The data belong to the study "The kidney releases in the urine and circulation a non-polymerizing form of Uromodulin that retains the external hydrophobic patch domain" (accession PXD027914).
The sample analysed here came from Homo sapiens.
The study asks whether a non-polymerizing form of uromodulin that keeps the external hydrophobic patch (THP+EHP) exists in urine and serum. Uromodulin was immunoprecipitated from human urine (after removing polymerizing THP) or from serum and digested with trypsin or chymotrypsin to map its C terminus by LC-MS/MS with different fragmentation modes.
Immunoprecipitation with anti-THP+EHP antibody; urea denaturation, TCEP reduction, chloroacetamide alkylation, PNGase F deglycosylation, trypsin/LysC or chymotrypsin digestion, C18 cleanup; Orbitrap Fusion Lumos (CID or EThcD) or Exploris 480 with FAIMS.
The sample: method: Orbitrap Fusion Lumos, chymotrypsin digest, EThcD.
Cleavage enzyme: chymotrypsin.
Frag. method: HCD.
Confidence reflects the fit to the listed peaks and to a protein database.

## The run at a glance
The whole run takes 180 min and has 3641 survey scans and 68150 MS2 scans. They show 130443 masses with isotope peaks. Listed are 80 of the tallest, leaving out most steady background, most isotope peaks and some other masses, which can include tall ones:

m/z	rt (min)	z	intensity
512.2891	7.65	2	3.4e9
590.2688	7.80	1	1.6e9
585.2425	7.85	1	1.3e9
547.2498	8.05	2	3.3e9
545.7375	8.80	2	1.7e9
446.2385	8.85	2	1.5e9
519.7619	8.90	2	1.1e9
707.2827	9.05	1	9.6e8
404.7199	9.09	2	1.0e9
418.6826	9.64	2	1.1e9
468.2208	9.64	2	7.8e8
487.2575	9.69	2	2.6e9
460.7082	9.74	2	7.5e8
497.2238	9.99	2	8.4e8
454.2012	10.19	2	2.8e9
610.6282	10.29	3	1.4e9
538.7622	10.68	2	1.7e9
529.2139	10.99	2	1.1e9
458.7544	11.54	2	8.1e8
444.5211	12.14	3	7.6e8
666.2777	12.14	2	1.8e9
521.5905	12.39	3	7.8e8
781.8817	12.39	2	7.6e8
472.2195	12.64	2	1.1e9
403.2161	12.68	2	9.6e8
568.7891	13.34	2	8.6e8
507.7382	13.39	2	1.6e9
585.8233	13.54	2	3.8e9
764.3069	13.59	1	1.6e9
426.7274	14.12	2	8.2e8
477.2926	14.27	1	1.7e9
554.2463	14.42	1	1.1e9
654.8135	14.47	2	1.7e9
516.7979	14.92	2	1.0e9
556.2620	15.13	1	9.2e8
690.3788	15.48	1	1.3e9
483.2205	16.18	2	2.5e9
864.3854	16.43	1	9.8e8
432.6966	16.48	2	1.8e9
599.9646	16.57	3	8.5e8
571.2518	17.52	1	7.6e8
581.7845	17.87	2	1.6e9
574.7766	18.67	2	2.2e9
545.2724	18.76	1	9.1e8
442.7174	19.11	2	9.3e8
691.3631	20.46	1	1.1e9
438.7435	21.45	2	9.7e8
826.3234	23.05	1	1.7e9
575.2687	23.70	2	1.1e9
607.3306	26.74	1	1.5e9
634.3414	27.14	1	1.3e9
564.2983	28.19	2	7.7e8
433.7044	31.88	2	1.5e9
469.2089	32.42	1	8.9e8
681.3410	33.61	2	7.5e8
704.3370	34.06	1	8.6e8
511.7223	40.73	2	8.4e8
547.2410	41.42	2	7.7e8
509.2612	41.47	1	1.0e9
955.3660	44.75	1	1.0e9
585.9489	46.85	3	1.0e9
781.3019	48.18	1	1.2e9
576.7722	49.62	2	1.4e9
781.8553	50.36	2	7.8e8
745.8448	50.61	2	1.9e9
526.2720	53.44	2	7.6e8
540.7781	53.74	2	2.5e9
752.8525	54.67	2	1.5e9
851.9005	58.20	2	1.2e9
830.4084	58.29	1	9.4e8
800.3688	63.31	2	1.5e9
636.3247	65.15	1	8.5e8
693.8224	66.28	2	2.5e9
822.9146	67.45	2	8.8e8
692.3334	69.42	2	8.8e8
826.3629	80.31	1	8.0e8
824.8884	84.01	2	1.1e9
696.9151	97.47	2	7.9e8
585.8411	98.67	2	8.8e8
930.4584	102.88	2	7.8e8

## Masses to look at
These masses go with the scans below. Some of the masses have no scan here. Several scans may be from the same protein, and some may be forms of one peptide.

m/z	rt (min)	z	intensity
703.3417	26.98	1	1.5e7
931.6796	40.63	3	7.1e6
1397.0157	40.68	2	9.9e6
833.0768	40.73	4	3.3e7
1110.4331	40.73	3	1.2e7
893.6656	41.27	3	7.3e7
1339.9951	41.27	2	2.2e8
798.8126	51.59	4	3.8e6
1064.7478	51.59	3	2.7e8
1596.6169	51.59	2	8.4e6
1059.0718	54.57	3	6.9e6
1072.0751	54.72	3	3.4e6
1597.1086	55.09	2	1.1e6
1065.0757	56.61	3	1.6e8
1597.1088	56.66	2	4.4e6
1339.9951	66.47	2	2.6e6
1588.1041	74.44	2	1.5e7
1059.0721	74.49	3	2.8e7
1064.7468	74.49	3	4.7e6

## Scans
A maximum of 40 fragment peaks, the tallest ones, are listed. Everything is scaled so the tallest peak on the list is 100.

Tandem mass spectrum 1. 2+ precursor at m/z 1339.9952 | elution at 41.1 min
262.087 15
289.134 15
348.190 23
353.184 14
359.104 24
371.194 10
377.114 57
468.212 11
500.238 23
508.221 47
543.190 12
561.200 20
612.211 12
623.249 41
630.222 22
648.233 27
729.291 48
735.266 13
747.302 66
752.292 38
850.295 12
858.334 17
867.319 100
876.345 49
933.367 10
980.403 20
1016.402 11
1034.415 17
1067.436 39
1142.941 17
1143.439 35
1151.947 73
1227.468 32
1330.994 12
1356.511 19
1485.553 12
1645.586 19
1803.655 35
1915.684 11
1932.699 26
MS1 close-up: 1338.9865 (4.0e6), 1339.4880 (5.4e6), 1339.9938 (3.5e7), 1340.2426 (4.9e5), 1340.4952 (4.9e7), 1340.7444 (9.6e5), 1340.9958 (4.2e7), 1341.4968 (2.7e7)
Leading candidate: C[Carbamidomethyl]TDPSSVEGTC[Carbamidomethyl]EEC[Carbamidomethyl]SIDEDC[Carbamidomethyl]KSN
Probability: 99%
Also possible: none
Assignments: 867.319 y(7), 1151.947 y(20)^2+, 747.302 b(7), 377.114 b(3), 876.345 b(8), 729.291 b(7)-H2O, 508.221 y(4), 623.249 y(5), 1067.436 y(9), 752.292 y(6), 1143.439 y(20)-NH3^2+, 1803.655 y(15), 1227.468 y(10), 648.233 b(6), 1932.699 y(16), 359.104 b(3)-H2O, 348.190 y(3), 500.238 internal-PSSVE, 630.222 b(6)-H2O, 561.200 b(5), 980.403 y(8), 1645.586 y(13), 1356.511 y(11), 858.334 b(8)-H2O, 1142.941 y(20)-H2O^2+, 1034.415 b(10), 289.134 internal-C[Carbamidomethyl]K, 262.087 b(2), 735.266 y(6)-NH3, 1330.994 precursor-H2O^2+, 850.295 y(7)-NH3, 1485.553 y(12), 543.190 b(5)-H2O, 1915.684 y(16)-NH3, 933.367 b(9), 371.194 internal-PSSV

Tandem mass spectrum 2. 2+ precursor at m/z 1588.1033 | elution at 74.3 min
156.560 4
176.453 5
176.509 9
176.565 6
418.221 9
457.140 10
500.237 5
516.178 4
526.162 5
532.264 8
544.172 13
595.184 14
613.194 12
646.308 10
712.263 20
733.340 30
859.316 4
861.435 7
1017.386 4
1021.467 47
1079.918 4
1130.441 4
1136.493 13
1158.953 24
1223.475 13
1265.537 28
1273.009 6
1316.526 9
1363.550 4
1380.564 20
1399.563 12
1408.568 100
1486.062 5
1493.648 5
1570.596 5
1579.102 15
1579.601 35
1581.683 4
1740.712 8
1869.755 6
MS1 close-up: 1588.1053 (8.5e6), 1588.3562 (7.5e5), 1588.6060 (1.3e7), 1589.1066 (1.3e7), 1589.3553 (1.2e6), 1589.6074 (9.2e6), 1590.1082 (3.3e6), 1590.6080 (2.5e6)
Leading candidate: C[Pyro-carbamidomethyl]TDPSSVEGTC[Carbamidomethyl]EEC[Carbamidomethyl]SIDEDC[Carbamidomethyl]KSNNGRW
Probability: 75%
Also possible: something unlisted (prob. 25%)
Assignments: 1408.568 y(24)^2+, 1021.467 y(8), 1579.601 precursor-NH3^2+, 733.340 y(6), 1265.537 y(10), 1158.953 y(19)^2+, 1380.564 y(11), 712.263 b(7)-H2O, 1579.102 precursor-H2O^2+, 1223.475 y(20)^2+, 544.172 b(5), 1136.493 y(9), 1399.563 y(24)-H2O^2+, 613.194 b(6)-H2O, 646.308 y(5), 457.140 b(4), 1316.526 y(22)^2+, 418.221 y(3), 532.264 y(4), 1740.712 y(14), 861.435 y(7), 1273.009 y(21)^2+, 1869.755 y(15), 500.237 internal-PSSVE, 1486.062 b(26)^2+, 526.162 b(5)-H2O, 1493.648 y(12), 859.316 b(8), 1079.918 y(17)^2+, 516.178 a(5), 1130.441 y(18)^2+, 1017.386 b(10), 1363.550 y(11)-NH3

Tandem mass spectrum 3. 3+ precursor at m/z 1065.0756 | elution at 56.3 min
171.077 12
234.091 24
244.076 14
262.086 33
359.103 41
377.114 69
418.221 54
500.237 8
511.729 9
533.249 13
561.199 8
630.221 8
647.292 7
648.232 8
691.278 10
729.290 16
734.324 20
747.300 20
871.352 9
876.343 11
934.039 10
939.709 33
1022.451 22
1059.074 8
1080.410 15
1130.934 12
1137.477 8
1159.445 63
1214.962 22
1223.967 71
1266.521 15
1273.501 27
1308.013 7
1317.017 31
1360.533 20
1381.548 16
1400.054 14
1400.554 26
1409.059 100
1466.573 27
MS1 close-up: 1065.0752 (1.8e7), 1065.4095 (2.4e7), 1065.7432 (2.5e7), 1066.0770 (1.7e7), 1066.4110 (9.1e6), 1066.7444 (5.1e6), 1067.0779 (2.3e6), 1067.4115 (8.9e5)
Compared with scan 1, the neutral mass is about 514.23 Da heavier. The peaks in common include scan 1's b(2), b(3), b(5), b(6), b(7) and b(8). Shifted by that mass, divided by the ion's charge: scan 1's y(4) to 1022.451 (y(8) here), y(5) to 1137.477 (y(9) here), y(6) to 1266.521 (y(10) here), y(7) to 1381.548 (y(11) here), y(20)^2+ to 1409.059 (y(24)^2+ here).
Leading candidate: C[Carbamidomethyl]TDPSSVEGTC[Carbamidomethyl]EEC[Carbamidomethyl]SIDEDC[Carbamidomethyl]KSNN[Deamidated]GRW
Probability: 99%
Also possible: none
Assignments: 1409.059 y(24)^2+, 1223.967 y(20)^2+, 377.114 b(3), 1159.445 y(19)^2+, 418.221 y(3), 359.103 b(3)-H2O, 939.709 y(24)^3+, 262.086 b(2), 1317.017 y(22)^2+, 1466.573 y(25)^2+, 1273.501 y(21)^2+, 1400.554 y(24)-NH3^2+, 234.091 a(2), 1022.451 y(8), 1214.962 y(20)-H2O^2+, 1360.533 y(23)^2+, 734.324 y(6), 747.300 b(7), 1381.548 y(11), 729.290 b(7)-H2O, 1080.410 y(17)^2+, 1266.521 y(10), 244.076 b(2)-H2O, 1400.054 y(24)-H2O^2+, 533.249 y(4), 1130.934 y(18)^2+, 876.343 b(8), 691.278 y(11)^2+, 511.729 y(8)^2+, 871.352 y(14)^2+, 561.199 b(5), 648.232 b(6), 1137.477 y(9), 500.237 internal-PSSVE, 1059.074 precursor-H2O^3+, 630.221 b(6)-H2O, 1308.013 y(22)-H2O^2+, 647.292 y(5)

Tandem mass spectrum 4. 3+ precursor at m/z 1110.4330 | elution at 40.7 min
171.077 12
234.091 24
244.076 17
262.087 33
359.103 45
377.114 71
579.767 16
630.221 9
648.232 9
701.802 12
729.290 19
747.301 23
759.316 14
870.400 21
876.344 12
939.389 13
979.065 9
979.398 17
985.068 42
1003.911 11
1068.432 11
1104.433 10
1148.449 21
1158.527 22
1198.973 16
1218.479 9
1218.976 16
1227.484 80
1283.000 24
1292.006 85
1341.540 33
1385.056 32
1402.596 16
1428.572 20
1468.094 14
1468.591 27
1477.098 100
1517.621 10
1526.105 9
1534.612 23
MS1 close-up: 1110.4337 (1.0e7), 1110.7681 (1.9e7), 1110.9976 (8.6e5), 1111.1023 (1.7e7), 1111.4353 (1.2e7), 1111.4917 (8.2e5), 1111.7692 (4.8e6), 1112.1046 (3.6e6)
Compared with scan 1, this peptide measures about 650.30 Da heavier. The peaks in common include scan 1's b(2), b(3), b(6), b(7) and b(8). Shifted by that mass, divided by the ion's charge: scan 1's y(4) to 1158.527 (y(9) here), y(6) to 1402.596 (y(11) here), y(7) to 1517.621 (y(12) here), y(20)^2+ to 1477.098 (y(25)^2+ here).
Leading candidate: C[Carbamidomethyl]TDPSSVEGTC[Carbamidomethyl]EEC[Carbamidomethyl]SIDEDC[Carbamidomethyl]KSNNGRWH
Probability: 99%
Also possible: none
Assignments: 1477.098 y(25)^2+, 1292.006 y(21)^2+, 1227.484 y(20)^2+, 377.114 b(3), 359.103 b(3)-H2O, 985.068 y(25)^3+, 1341.540 y(22)^2+, 262.087 b(2), 1385.056 y(23)^2+, 1468.591 y(25)-NH3^2+, 1283.000 y(21)-H2O^2+, 234.091 a(2), 1534.612 y(26)^2+, 747.301 b(7), 1158.527 y(9), 1148.449 y(18)^2+, 870.400 y(7), 1428.572 y(24)^2+, 729.290 b(7)-H2O, 244.076 b(2)-H2O, 1218.976 y(20)-NH3^2+, 579.767 y(9)^2+, 1198.973 y(19)^2+, 1402.596 y(11), 759.316 y(12)^2+, 1468.094 y(25)-H2O^2+, 939.389 y(15)^2+, 701.802 y(11)^2+, 876.344 b(8), 1068.432 y(17)^2+, 1003.911 y(16)^2+, 1104.433 precursor-H2O^3+, 1517.621 y(12), 648.232 b(6), 630.221 b(6)-H2O, 1218.479 y(20)-H2O^2+, 1526.105 y(26)-NH3^2+

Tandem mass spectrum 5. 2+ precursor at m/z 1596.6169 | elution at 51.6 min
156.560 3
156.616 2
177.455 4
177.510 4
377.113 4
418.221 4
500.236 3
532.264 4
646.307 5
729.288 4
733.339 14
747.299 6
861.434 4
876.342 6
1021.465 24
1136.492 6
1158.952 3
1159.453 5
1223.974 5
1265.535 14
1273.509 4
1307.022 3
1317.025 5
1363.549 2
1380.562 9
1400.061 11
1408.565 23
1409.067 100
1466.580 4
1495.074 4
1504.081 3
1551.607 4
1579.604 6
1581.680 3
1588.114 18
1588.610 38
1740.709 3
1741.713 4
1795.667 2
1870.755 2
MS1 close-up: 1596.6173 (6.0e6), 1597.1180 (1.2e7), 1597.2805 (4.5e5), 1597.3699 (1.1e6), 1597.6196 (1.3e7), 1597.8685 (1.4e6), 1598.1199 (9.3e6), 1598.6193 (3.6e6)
Relative to scan 3, this peptide measures about 0.99 Da lighter. Shared peaks include scan 3's b(3), b(7), b(8) and y(3). Moved by the same mass: scan 3's y(4) to 532.264, y(5) to 646.307, y(6) to 733.339, y(8) to 1021.465, y(9) to 1136.492.
Leading candidate: C[Carbamidomethyl]TDPSSVEGTC[Carbamidomethyl]EEC[Carbamidomethyl]SIDEDC[Carbamidomethyl]KSNNGRW
Probability: 99%
Also possible: none
Assignments: 1588.610 precursor-NH3^2+ isotope, 1021.465 y(8), 1408.565 y(24)^2+, 1588.114 precursor-NH3^2+, 733.339 y(6), 1265.535 y(10), 1400.061 y(24)-NH3^2+, 1380.562 y(11), 876.342 b(8), 747.299 b(7), 1136.492 y(9), 646.307 y(5), 1159.453 y(19)^2+ isotope, 377.113 b(3), 729.288 b(7)-H2O, 532.264 y(4), 418.221 y(3), 1741.713 y(14) isotope, 861.434 y(7), 1740.709 y(14), 500.236 internal-PSSVE, 1158.952 y(19)^2+

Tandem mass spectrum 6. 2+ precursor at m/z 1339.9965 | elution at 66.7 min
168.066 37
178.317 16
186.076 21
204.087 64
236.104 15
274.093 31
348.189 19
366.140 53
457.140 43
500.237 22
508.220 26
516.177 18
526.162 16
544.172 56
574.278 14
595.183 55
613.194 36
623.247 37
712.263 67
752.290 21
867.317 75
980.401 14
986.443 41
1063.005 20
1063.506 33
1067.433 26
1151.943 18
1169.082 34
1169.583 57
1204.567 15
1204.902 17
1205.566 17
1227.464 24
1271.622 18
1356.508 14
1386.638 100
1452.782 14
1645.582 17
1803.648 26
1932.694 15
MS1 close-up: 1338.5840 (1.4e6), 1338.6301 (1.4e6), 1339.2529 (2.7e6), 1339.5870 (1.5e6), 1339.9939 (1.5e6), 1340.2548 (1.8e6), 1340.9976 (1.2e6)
Same precursor as scan 1, but 26 min later. The peaks in common include scan 1's y(8), y(9), y(10), y(11), y(13), y(15), y(16) and y(20)^2+.
Leading candidate: C[Carbamidomethyl]TDPSSVEGTC[Carbamidomethyl]EEC[Carbamidomethyl]SIDEDC[Carbamidomethyl]KSN
Probability: 99%
Also possible: none
Assignments: 867.317 y(7), 623.247 y(5), 1803.648 y(15), 1067.433 y(9), 508.220 y(4), 1227.464 y(10), 500.237 internal-PSSVE, 752.290 y(6), 348.189 y(3), 1151.943 y(20)^2+, 1645.582 y(13), 1932.694 y(16), 1356.508 y(11), 980.401 y(8)

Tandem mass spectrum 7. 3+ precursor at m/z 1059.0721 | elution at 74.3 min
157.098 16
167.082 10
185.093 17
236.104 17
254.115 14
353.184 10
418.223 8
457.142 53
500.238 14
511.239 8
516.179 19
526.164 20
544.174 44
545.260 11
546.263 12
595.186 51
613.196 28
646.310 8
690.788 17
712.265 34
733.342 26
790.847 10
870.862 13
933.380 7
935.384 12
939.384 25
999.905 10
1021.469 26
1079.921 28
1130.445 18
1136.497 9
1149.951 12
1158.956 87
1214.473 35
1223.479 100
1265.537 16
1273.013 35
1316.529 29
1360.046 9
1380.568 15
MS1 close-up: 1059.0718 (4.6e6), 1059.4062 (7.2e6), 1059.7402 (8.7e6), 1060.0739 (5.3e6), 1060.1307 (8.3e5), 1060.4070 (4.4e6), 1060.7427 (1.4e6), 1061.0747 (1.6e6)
Against scan 5, this peptide measures about 17.02 Da lighter. The peaks in common include that scan's y(3), y(5), y(6), y(8), y(9), y(10), y(11) and y(19)^2+.
Leading candidate: C[Pyro-carbamidomethyl]TDPSSVEGTC[Carbamidomethyl]EEC[Carbamidomethyl]SIDEDC[Carbamidomethyl]KSNNGRW
Probability: 70%
Also possible: something unlisted (prob. 30%)
Assignments: 1223.479 y(20)^2+, 1158.956 y(19)^2+, 457.142 b(4), 544.174 b(5), 1214.473 y(20)-H2O^2+, 1273.013 y(21)^2+, 712.265 b(7)-H2O, 1316.529 y(22)^2+, 613.196 b(6)-H2O, 1079.921 y(17)^2+, 733.342 y(6), 1021.469 y(8), 939.384 y(24)^3+, 526.164 b(5)-H2O, 516.179 a(5), 1130.445 y(18)^2+, 185.093 internal-PS, 690.788 y(11)^2+, 157.098 internal-PS-CO, 1265.537 y(10), 1380.568 y(11), 500.238 internal-PSSVE, 870.862 y(14)^2+, 1149.951 y(19)-H2O^2+, 935.384 y(15)^2+, 999.905 y(16)^2+, 167.082 internal-PS-H2O, 790.847 y(13)^2+, 1360.046 y(23)^2+, 1136.497 y(9), 646.310 y(5), 418.223 y(3), 511.239 y(8)^2+

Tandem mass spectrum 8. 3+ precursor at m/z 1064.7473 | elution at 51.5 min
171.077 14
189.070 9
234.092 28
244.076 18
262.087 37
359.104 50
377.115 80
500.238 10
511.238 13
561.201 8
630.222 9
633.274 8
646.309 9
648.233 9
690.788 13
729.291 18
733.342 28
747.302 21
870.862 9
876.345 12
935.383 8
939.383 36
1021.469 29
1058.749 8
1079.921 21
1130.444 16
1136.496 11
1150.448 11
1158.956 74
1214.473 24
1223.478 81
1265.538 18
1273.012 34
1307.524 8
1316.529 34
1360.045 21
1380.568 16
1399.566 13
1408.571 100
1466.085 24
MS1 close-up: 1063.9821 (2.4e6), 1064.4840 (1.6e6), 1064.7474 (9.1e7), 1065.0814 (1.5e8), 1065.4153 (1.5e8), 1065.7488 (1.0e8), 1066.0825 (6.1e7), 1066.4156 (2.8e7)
The same neutral mass as scan 5, in a different charge state and at about the same time. Shared peaks include scan 5's y(5), y(6), y(8), y(9), y(10), y(11), y(19)^2+ and y(24)^2+.
Leading candidate: C[Carbamidomethyl]TDPSSVEGTC[Carbamidomethyl]EEC[Carbamidomethyl]SIDEDC[Carbamidomethyl]KSNNGRW
Probability: 99%
Also possible: none
Assignments: 1408.571 y(24)^2+, 1223.478 y(20)^2+, 377.115 b(3), 1158.956 y(19)^2+, 359.104 b(3)-H2O, 262.087 b(2), 939.383 y(24)^3+, 1273.012 y(21)^2+, 1316.529 y(22)^2+, 1021.469 y(8), 234.092 a(2), 733.342 y(6), 1214.473 y(20)-H2O^2+, 1466.085 y(25)^2+, 1360.045 y(23)^2+, 1079.921 y(17)^2+, 747.302 b(7), 244.076 b(2)-H2O, 1265.538 y(10), 729.291 b(7)-H2O, 1380.568 y(11), 1130.444 y(18)^2+, 511.238 y(8)^2+, 690.788 y(11)^2+, 1399.566 y(24)-H2O^2+, 876.345 b(8), 1150.448 y(19)-NH3^2+, 1136.496 y(9), 500.238 internal-PSSVE, 870.862 y(14)^2+, 630.222 b(6)-H2O, 646.309 y(5), 648.233 b(6), 561.201 b(5), 935.383 y(15)^2+, 1058.749 precursor-H2O^3+, 1307.524 y(22)-H2O^2+, 633.274 y(10)^2+

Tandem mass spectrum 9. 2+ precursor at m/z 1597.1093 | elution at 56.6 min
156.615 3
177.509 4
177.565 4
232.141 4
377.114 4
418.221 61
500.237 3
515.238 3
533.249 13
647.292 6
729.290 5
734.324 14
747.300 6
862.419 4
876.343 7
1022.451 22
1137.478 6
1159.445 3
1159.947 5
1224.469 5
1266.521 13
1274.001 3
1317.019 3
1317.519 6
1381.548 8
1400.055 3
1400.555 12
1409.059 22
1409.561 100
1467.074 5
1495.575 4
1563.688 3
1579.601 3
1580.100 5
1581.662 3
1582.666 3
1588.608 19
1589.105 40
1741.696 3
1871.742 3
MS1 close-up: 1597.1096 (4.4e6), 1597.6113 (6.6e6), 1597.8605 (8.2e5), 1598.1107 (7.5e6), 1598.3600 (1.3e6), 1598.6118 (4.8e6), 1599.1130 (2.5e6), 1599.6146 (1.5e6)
The same neutral mass as scan 3, at another charge and at about the same time. Recurring here: scan 3's y(6), y(8), y(9), y(10), y(11), y(19)^2+, y(22)^2+ and y(24)^2+.
Leading candidate: C[Carbamidomethyl]TDPSSVEGTC[Carbamidomethyl]EEC[Carbamidomethyl]SIDEDC[Carbamidomethyl]KSNN[Deamidated]GRW
Probability: 99%
Also possible: none
Assignments: 418.221 y(3), 1589.105 precursor-NH3^2+ isotope, 1022.451 y(8), 1409.059 y(24)^2+, 1588.608 precursor-NH3^2+, 734.324 y(6), 533.249 y(4), 1266.521 y(10), 1400.555 y(24)-NH3^2+, 1381.548 y(11), 876.343 b(8), 1317.519 y(22)^2+ isotope, 1137.478 y(9), 747.300 b(7), 647.292 y(5), 1159.947 y(19)^2+ isotope, 729.290 b(7)-H2O, 377.114 b(3), 862.419 y(7), 1317.019 y(22)^2+, 515.238 y(4)-H2O, 1741.696 y(14), 1582.666 y(13) isotope, 1159.445 y(19)^2+, 1400.055 y(24)-H2O^2+, 500.237 internal-PSSVE, 1581.662 y(13)

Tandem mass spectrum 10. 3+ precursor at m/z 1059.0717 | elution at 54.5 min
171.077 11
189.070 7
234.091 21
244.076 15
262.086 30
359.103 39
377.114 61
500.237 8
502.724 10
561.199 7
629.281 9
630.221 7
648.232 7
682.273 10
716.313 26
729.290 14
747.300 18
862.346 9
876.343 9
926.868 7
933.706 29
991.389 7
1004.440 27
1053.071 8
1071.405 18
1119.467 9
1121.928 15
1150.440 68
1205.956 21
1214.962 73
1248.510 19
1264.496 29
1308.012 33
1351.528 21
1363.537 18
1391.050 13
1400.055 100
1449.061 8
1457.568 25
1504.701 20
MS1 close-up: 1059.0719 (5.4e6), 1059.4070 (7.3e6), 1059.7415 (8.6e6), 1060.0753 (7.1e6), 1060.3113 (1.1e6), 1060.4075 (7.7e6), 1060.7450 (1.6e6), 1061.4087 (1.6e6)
Leading candidate: C[Carbamidomethyl]TDPSSVEGTC[Carbamidomethyl]EEC[Carbamidomethyl]SIDEDC[Carbamidomethyl]KSNN[Ammonia-loss]GRW
Probability: 35%
Also possible: C[Carbamidomethyl]TDPSSVEGTC[Carbamidomethyl]EEC[Carbamidomethyl]SIDEDC[Carbamidomethyl]KSN[Ammonia-loss]NGRW (prob. 35%); something unlisted (prob. 30%)
Same sequence; the site is what is uncertain.
Assignments for the first candidate: 1400.055 y(24)^2+, 1214.962 y(20)^2+, 1150.440 y(19)^2+, 377.114 b(3), 359.103 b(3)-H2O, 1308.012 y(22)^2+, 262.086 b(2), 933.706 y(24)^3+, 1264.496 y(21)^2+, 1004.440 y(8), 716.313 y(6), 1457.568 y(25)^2+, 234.091 a(2), 1351.528 y(23)^2+, 1205.956 y(20)-H2O^2+, 1248.510 y(10), 747.300 b(7), 1363.537 y(11), 1071.405 y(17)^2+, 244.076 b(2)-H2O, 1121.928 y(18)^2+, 729.290 b(7)-H2O, 1391.050 y(24)-H2O^2+, 682.273 y(11)^2+, 502.724 y(8)^2+, 876.343 b(8), 1119.467 y(9), 862.346 y(14)^2+, 629.281 y(5), 1053.071 precursor-H2O^3+, 500.237 internal-PSSVE, 1449.061 y(25)-NH3^2+, 648.232 b(6), 630.221 b(6)-H2O, 991.389 y(16)^2+, 926.868 y(15)^2+, 561.199 b(5)

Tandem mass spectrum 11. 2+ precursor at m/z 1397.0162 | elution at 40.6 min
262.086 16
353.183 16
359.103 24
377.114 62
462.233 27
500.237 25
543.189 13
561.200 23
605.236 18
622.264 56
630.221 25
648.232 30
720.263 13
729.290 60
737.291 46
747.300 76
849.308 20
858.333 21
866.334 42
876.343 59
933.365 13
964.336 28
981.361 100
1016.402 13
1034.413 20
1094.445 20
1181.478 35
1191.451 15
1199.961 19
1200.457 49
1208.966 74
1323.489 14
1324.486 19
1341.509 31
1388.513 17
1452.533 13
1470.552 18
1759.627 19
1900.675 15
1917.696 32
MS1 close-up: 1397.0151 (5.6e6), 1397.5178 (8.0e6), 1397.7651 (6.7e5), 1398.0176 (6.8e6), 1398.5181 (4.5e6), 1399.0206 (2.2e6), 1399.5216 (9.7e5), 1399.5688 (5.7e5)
Against scan 6, this peptide measures about 114.04 Da heavier. Shifted by that mass: scan 6's y(3) to 462.233 (y(4) here), y(4) to 622.264 (y(5) here), y(5) to 737.291 (y(6) here), y(6) to 866.334 (y(7) here), y(7) to 981.361 (y(8) here).
Leading candidate: C[Carbamidomethyl]TDPSSVEGTC[Carbamidomethyl]EEC[Carbamidomethyl]SIDEDC[Carbamidomethyl]KSNN
Probability: 99%
Also possible: none
Assignments: 981.361 y(8), 747.300 b(7), 1208.966 y(21)^2+, 377.114 b(3), 729.290 b(7)-H2O, 876.343 b(8), 622.264 y(5), 1200.457 y(21)-NH3^2+, 737.291 y(6), 866.334 y(7), 1181.478 y(10), 1917.696 y(16), 1341.509 y(11), 648.232 b(6), 964.336 y(8)-NH3, 462.233 y(4), 500.237 internal-PSSVE, 630.221 b(6)-H2O, 359.103 b(3)-H2O, 561.200 b(5), 858.333 b(8)-H2O, 1094.445 y(9), 1034.413 b(10), 849.308 y(7)-NH3, 1759.627 y(14), 1324.486 y(11)-NH3, 1199.961 y(21)-H2O^2+, 605.236 y(5)-NH3, 1470.552 y(12), 1388.513 precursor-NH3^2+, 262.086 b(2), 1900.675 y(16)-NH3, 1323.489 b(12), 1016.402 b(10)-H2O, 1452.533 b(13), 543.189 b(5)-H2O, 933.365 b(9), 720.263 y(6)-NH3

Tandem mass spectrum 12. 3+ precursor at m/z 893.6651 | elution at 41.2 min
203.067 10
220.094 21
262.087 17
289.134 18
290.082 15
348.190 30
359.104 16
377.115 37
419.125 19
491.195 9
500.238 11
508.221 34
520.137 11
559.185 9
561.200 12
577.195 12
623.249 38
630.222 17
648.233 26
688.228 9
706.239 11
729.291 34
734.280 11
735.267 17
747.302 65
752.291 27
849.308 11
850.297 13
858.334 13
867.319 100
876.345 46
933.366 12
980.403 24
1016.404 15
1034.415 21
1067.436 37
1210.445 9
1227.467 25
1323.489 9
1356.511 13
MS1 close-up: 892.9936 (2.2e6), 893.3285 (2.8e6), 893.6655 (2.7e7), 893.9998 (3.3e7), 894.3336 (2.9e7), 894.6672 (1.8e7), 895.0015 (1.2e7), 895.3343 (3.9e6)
Same neutral mass as scan 1, in a different charge state and at about the same time. Shared peaks include that scan's y(4), y(5), y(6), y(7), y(8), y(9), y(10) and y(11).
Leading candidate: C[Carbamidomethyl]TDPSSVEGTC[Carbamidomethyl]EEC[Carbamidomethyl]SIDEDC[Carbamidomethyl]KSN
Probability: 99%
Also possible: none
Assignments: 867.319 y(7), 747.302 b(7), 876.345 b(8), 623.249 y(5), 1067.436 y(9), 377.115 b(3), 729.291 b(7)-H2O, 508.221 y(4), 348.190 y(3), 752.291 y(6), 648.233 b(6), 1227.467 y(10), 980.403 y(8), 1034.415 b(10), 220.094 y(2), 419.125 internal-C[Carbamidomethyl]EE, 289.134 internal-C[Carbamidomethyl]K, 262.087 b(2), 735.267 y(6)-NH3, 630.222 b(6)-H2O, 359.104 b(3)-H2O, 290.082 internal-C[Carbamidomethyl]E, 1016.404 b(10)-H2O, 1356.511 y(11), 858.334 b(8)-H2O, 850.297 y(7)-NH3, 561.200 b(5), 933.366 b(9), 500.238 internal-PSSVE, 734.280 y(6)-H2O, 849.308 y(7)-H2O, 520.137 internal-DEDC[Carbamidomethyl], 203.067 y(2)-NH3, 491.195 y(4)-NH3, 1323.489 b(12), 1210.445 y(10)-NH3

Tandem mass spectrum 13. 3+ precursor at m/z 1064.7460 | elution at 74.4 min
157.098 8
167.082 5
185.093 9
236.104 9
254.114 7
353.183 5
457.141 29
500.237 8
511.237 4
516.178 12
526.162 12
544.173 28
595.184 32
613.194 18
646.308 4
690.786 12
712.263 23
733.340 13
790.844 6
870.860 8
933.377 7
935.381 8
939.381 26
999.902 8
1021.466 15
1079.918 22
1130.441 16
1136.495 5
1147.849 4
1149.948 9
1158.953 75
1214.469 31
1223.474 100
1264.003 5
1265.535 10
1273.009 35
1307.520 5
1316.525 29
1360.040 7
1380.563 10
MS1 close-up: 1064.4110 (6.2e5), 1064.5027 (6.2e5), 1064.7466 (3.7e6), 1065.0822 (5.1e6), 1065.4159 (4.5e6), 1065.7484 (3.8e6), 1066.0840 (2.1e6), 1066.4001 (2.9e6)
Same neutral mass as scan 5, in a different charge state, but 23 min later. The peaks in common include that scan's y(5), y(6), y(8), y(9), y(10), y(11) and y(19)^2+.
Leading candidate: C[Carbamidomethyl]TDPSSVEGTC[Carbamidomethyl]EEC[Carbamidomethyl]SIDEDC[Carbamidomethyl]KSNNGRW
Probability: 99%
Also possible: none
Assignments: 1223.474 y(20)^2+, 1158.953 y(19)^2+, 1273.009 y(21)^2+, 1214.469 y(20)-H2O^2+, 1316.525 y(22)^2+, 939.381 y(24)^3+, 1079.918 y(17)^2+, 1130.441 y(18)^2+, 1021.466 y(8), 733.340 y(6), 690.786 y(11)^2+, 1265.535 y(10), 1380.563 y(11), 1149.948 y(19)-H2O^2+, 185.093 internal-PS, 870.860 y(14)^2+, 500.237 internal-PSSVE, 157.098 internal-PS-CO, 999.902 y(16)^2+, 935.381 y(15)^2+, 1360.040 y(23)^2+, 790.844 y(13)^2+, 1307.520 y(22)-H2O^2+, 1136.495 y(9), 167.082 internal-PS-H2O, 1264.003 y(21)-H2O^2+, 646.308 y(5), 511.237 y(8)^2+

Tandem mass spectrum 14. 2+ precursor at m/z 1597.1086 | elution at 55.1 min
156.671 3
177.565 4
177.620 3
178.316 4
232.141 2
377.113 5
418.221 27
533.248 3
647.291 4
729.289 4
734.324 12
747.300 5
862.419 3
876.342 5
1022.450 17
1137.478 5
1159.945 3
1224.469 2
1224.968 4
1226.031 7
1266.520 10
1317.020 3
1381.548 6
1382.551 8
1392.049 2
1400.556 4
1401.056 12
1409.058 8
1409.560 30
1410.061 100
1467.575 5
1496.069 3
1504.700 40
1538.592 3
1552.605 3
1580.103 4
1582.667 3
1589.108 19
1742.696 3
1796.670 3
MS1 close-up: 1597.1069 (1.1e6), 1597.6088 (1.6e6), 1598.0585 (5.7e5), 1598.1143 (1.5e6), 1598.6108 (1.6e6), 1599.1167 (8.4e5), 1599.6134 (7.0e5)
The same precursor as scan 9, but 2 min earlier. Shared peaks include scan 9's y(6), y(7), y(8), y(9), y(10), y(11), y(22)^2+ and y(24)^2+.
Leading candidate: C[Carbamidomethyl]TDPSSVEGTC[Carbamidomethyl]EEC[Carbamidomethyl]SIDEDC[Carbamidomethyl]KSNN[Deamidated]GRW
Probability: 99%
Also possible: none
Assignments: 418.221 y(3), 1022.450 y(8), 1401.056 y(24)-NH3^2+ isotope, 734.324 y(6), 1266.520 y(10), 1382.551 y(11) isotope, 1409.058 y(24)^2+, 1381.548 y(11), 747.300 b(7), 876.342 b(8), 377.113 b(3), 1137.478 y(9), 729.289 b(7)-H2O, 1400.556 y(24)-NH3^2+, 647.291 y(5), 862.419 y(7), 533.248 y(4), 1317.020 y(22)^2+

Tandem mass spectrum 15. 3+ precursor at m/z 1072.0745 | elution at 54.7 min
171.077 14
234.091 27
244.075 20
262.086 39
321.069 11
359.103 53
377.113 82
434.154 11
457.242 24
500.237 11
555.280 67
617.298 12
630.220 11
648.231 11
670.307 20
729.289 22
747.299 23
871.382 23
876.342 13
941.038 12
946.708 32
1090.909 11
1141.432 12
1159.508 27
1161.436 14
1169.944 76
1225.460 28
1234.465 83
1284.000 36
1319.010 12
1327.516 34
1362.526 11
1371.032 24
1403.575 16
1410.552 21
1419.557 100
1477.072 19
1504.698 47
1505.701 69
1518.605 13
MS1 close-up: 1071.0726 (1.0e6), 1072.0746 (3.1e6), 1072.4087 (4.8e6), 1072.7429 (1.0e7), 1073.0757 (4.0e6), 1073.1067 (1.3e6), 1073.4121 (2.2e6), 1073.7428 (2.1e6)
Leading candidate: C[Carbamidomethyl]TDPSSVEGTC[Carbamidomethyl]EEC[Carbamidomethyl]SIDEDC[Carbamidomethyl]KSNNGRW and a sodium ion in place of a proton (+21.982 Da), position not fixed by the fragments
Probability: 40%
Also possible: something unlisted (prob. 60%)
Assignments: 1419.557 y(24)^2+, 1234.465 y(20)^2+, 377.113 b(3), 1169.944 y(19)^2+, 359.103 b(3)-H2O, 262.086 b(2), 1284.000 y(21)^2+, 1327.516 y(22)^2+, 946.708 y(24)^3+, 1225.460 y(20)-H2O^2+, 234.091 a(2), 1371.032 y(23)^2+, 747.299 b(7), 729.289 b(7)-H2O, 1410.552 y(24)-H2O^2+, 244.075 b(2)-H2O, 1477.072 y(25)^2+, 1161.436 y(19)-NH3^2+, 876.342 b(8), 1319.010 y(22)-NH3^2+, 1141.432 y(18)^2+, 500.237 internal-PSSVE, 1090.909 y(17)^2+, 630.220 b(6)-H2O, 648.231 b(6)

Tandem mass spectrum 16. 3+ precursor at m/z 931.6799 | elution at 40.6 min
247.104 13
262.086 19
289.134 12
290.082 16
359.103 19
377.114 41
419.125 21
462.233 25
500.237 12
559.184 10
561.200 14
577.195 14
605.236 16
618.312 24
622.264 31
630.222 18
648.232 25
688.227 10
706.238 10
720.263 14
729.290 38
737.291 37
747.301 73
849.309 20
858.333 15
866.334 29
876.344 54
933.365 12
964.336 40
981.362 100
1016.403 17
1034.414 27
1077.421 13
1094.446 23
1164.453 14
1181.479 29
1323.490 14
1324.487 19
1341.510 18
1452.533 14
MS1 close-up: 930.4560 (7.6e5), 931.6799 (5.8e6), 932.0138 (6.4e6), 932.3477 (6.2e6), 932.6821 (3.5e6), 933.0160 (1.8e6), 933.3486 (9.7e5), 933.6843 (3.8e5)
The same neutral mass as scan 11, at another charge and at about the same time. Recurring here: scan 11's y(4), y(5), y(6), y(7), y(8), y(9), y(10) and y(11).
Leading candidate: C[Carbamidomethyl]TDPSSVEGTC[Carbamidomethyl]EEC[Carbamidomethyl]SIDEDC[Carbamidomethyl]KSNN
Probability: 99%
Also possible: none
Assignments: 981.362 y(8), 747.301 b(7), 876.344 b(8), 377.114 b(3), 964.336 y(8)-NH3, 729.290 b(7)-H2O, 737.291 y(6), 622.264 y(5), 866.334 y(7), 1181.479 y(10), 1034.414 b(10), 648.232 b(6), 462.233 y(4), 1094.446 y(9), 419.125 internal-C[Carbamidomethyl]EE, 849.309 y(7)-NH3, 359.103 b(3)-H2O, 262.086 b(2), 1324.487 y(11)-NH3, 630.222 b(6)-H2O, 1341.510 y(11), 1016.403 b(10)-H2O, 605.236 y(5)-NH3, 290.082 internal-C[Carbamidomethyl]E, 858.333 b(8)-H2O, 561.200 b(5), 1323.490 b(12), 1164.453 y(10)-NH3, 1452.533 b(13), 720.263 y(6)-NH3, 1077.421 y(9)-NH3, 247.104 y(2), 933.365 b(9), 289.134 internal-C[Carbamidomethyl]K, 500.237 internal-PSSVE

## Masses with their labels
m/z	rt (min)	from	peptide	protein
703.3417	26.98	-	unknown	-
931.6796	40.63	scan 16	C[Carbamidomethyl]TDPSSVEGTC[Carbamidomethyl]EEC[Carbamidomethyl]SIDEDC[Carbamidomethyl]KSNN	UMOD
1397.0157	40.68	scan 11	C[Carbamidomethyl]TDPSSVEGTC[Carbamidomethyl]EEC[Carbamidomethyl]SIDEDC[Carbamidomethyl]KSNN	UMOD
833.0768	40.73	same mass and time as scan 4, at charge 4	C[Carbamidomethyl]TDPSSVEGTC[Carbamidomethyl]EEC[Carbamidomethyl]SIDEDC[Carbamidomethyl]KSNNGRWH	UMOD
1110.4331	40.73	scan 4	C[Carbamidomethyl]TDPSSVEGTC[Carbamidomethyl]EEC[Carbamidomethyl]SIDEDC[Carbamidomethyl]KSNNGRWH	UMOD
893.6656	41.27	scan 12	C[Carbamidomethyl]TDPSSVEGTC[Carbamidomethyl]EEC[Carbamidomethyl]SIDEDC[Carbamidomethyl]KSN	UMOD
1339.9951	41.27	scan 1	C[Carbamidomethyl]TDPSSVEGTC[Carbamidomethyl]EEC[Carbamidomethyl]SIDEDC[Carbamidomethyl]KSN	UMOD
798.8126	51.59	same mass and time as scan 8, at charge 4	C[Carbamidomethyl]TDPSSVEGTC[Carbamidomethyl]EEC[Carbamidomethyl]SIDEDC[Carbamidomethyl]KSNNGRW	UMOD
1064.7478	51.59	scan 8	C[Carbamidomethyl]TDPSSVEGTC[Carbamidomethyl]EEC[Carbamidomethyl]SIDEDC[Carbamidomethyl]KSNNGRW	UMOD
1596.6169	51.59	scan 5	C[Carbamidomethyl]TDPSSVEGTC[Carbamidomethyl]EEC[Carbamidomethyl]SIDEDC[Carbamidomethyl]KSNNGRW	UMOD
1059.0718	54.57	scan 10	C[Carbamidomethyl]TDPSSVEGTC[Carbamidomethyl]EEC[Carbamidomethyl]SIDEDC[Carbamidomethyl]KSNN[Ammonia-loss]GRW (only a guess)	UMOD, if the peptide is right
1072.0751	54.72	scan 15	C[Carbamidomethyl]TDPSSVEGTC[Carbamidomethyl]EEC[Carbamidomethyl]SIDEDC[Carbamidomethyl]KSNNGRW with a sodium ion in place of a proton (+21.982 Da) (unlocalised) (only a guess)	UMOD, if the peptide is right
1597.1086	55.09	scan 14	C[Carbamidomethyl]TDPSSVEGTC[Carbamidomethyl]EEC[Carbamidomethyl]SIDEDC[Carbamidomethyl]KSNN[Deamidated]GRW	UMOD
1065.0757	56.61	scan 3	C[Carbamidomethyl]TDPSSVEGTC[Carbamidomethyl]EEC[Carbamidomethyl]SIDEDC[Carbamidomethyl]KSNN[Deamidated]GRW	UMOD
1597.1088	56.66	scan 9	C[Carbamidomethyl]TDPSSVEGTC[Carbamidomethyl]EEC[Carbamidomethyl]SIDEDC[Carbamidomethyl]KSNN[Deamidated]GRW	UMOD
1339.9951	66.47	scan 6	C[Carbamidomethyl]TDPSSVEGTC[Carbamidomethyl]EEC[Carbamidomethyl]SIDEDC[Carbamidomethyl]KSN	UMOD
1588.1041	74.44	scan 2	C[Pyro-carbamidomethyl]TDPSSVEGTC[Carbamidomethyl]EEC[Carbamidomethyl]SIDEDC[Carbamidomethyl]KSNNGRW (uncertain)	UMOD, if the peptide is right
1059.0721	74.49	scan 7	C[Pyro-carbamidomethyl]TDPSSVEGTC[Carbamidomethyl]EEC[Carbamidomethyl]SIDEDC[Carbamidomethyl]KSNNGRW (uncertain)	UMOD, if the peptide is right
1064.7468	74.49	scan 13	C[Carbamidomethyl]TDPSSVEGTC[Carbamidomethyl]EEC[Carbamidomethyl]SIDEDC[Carbamidomethyl]KSNNGRW	UMOD

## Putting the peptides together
- Scans 1, 3, 4, 5, 6, 8, 9, 11, 12, 13, 14 and 16: 4 peptides of Uromodulin (UMOD, P07911). These scans cover residues 287-314 of its 640 residues. Scans 2, 7, 10 and 15 may belong here too.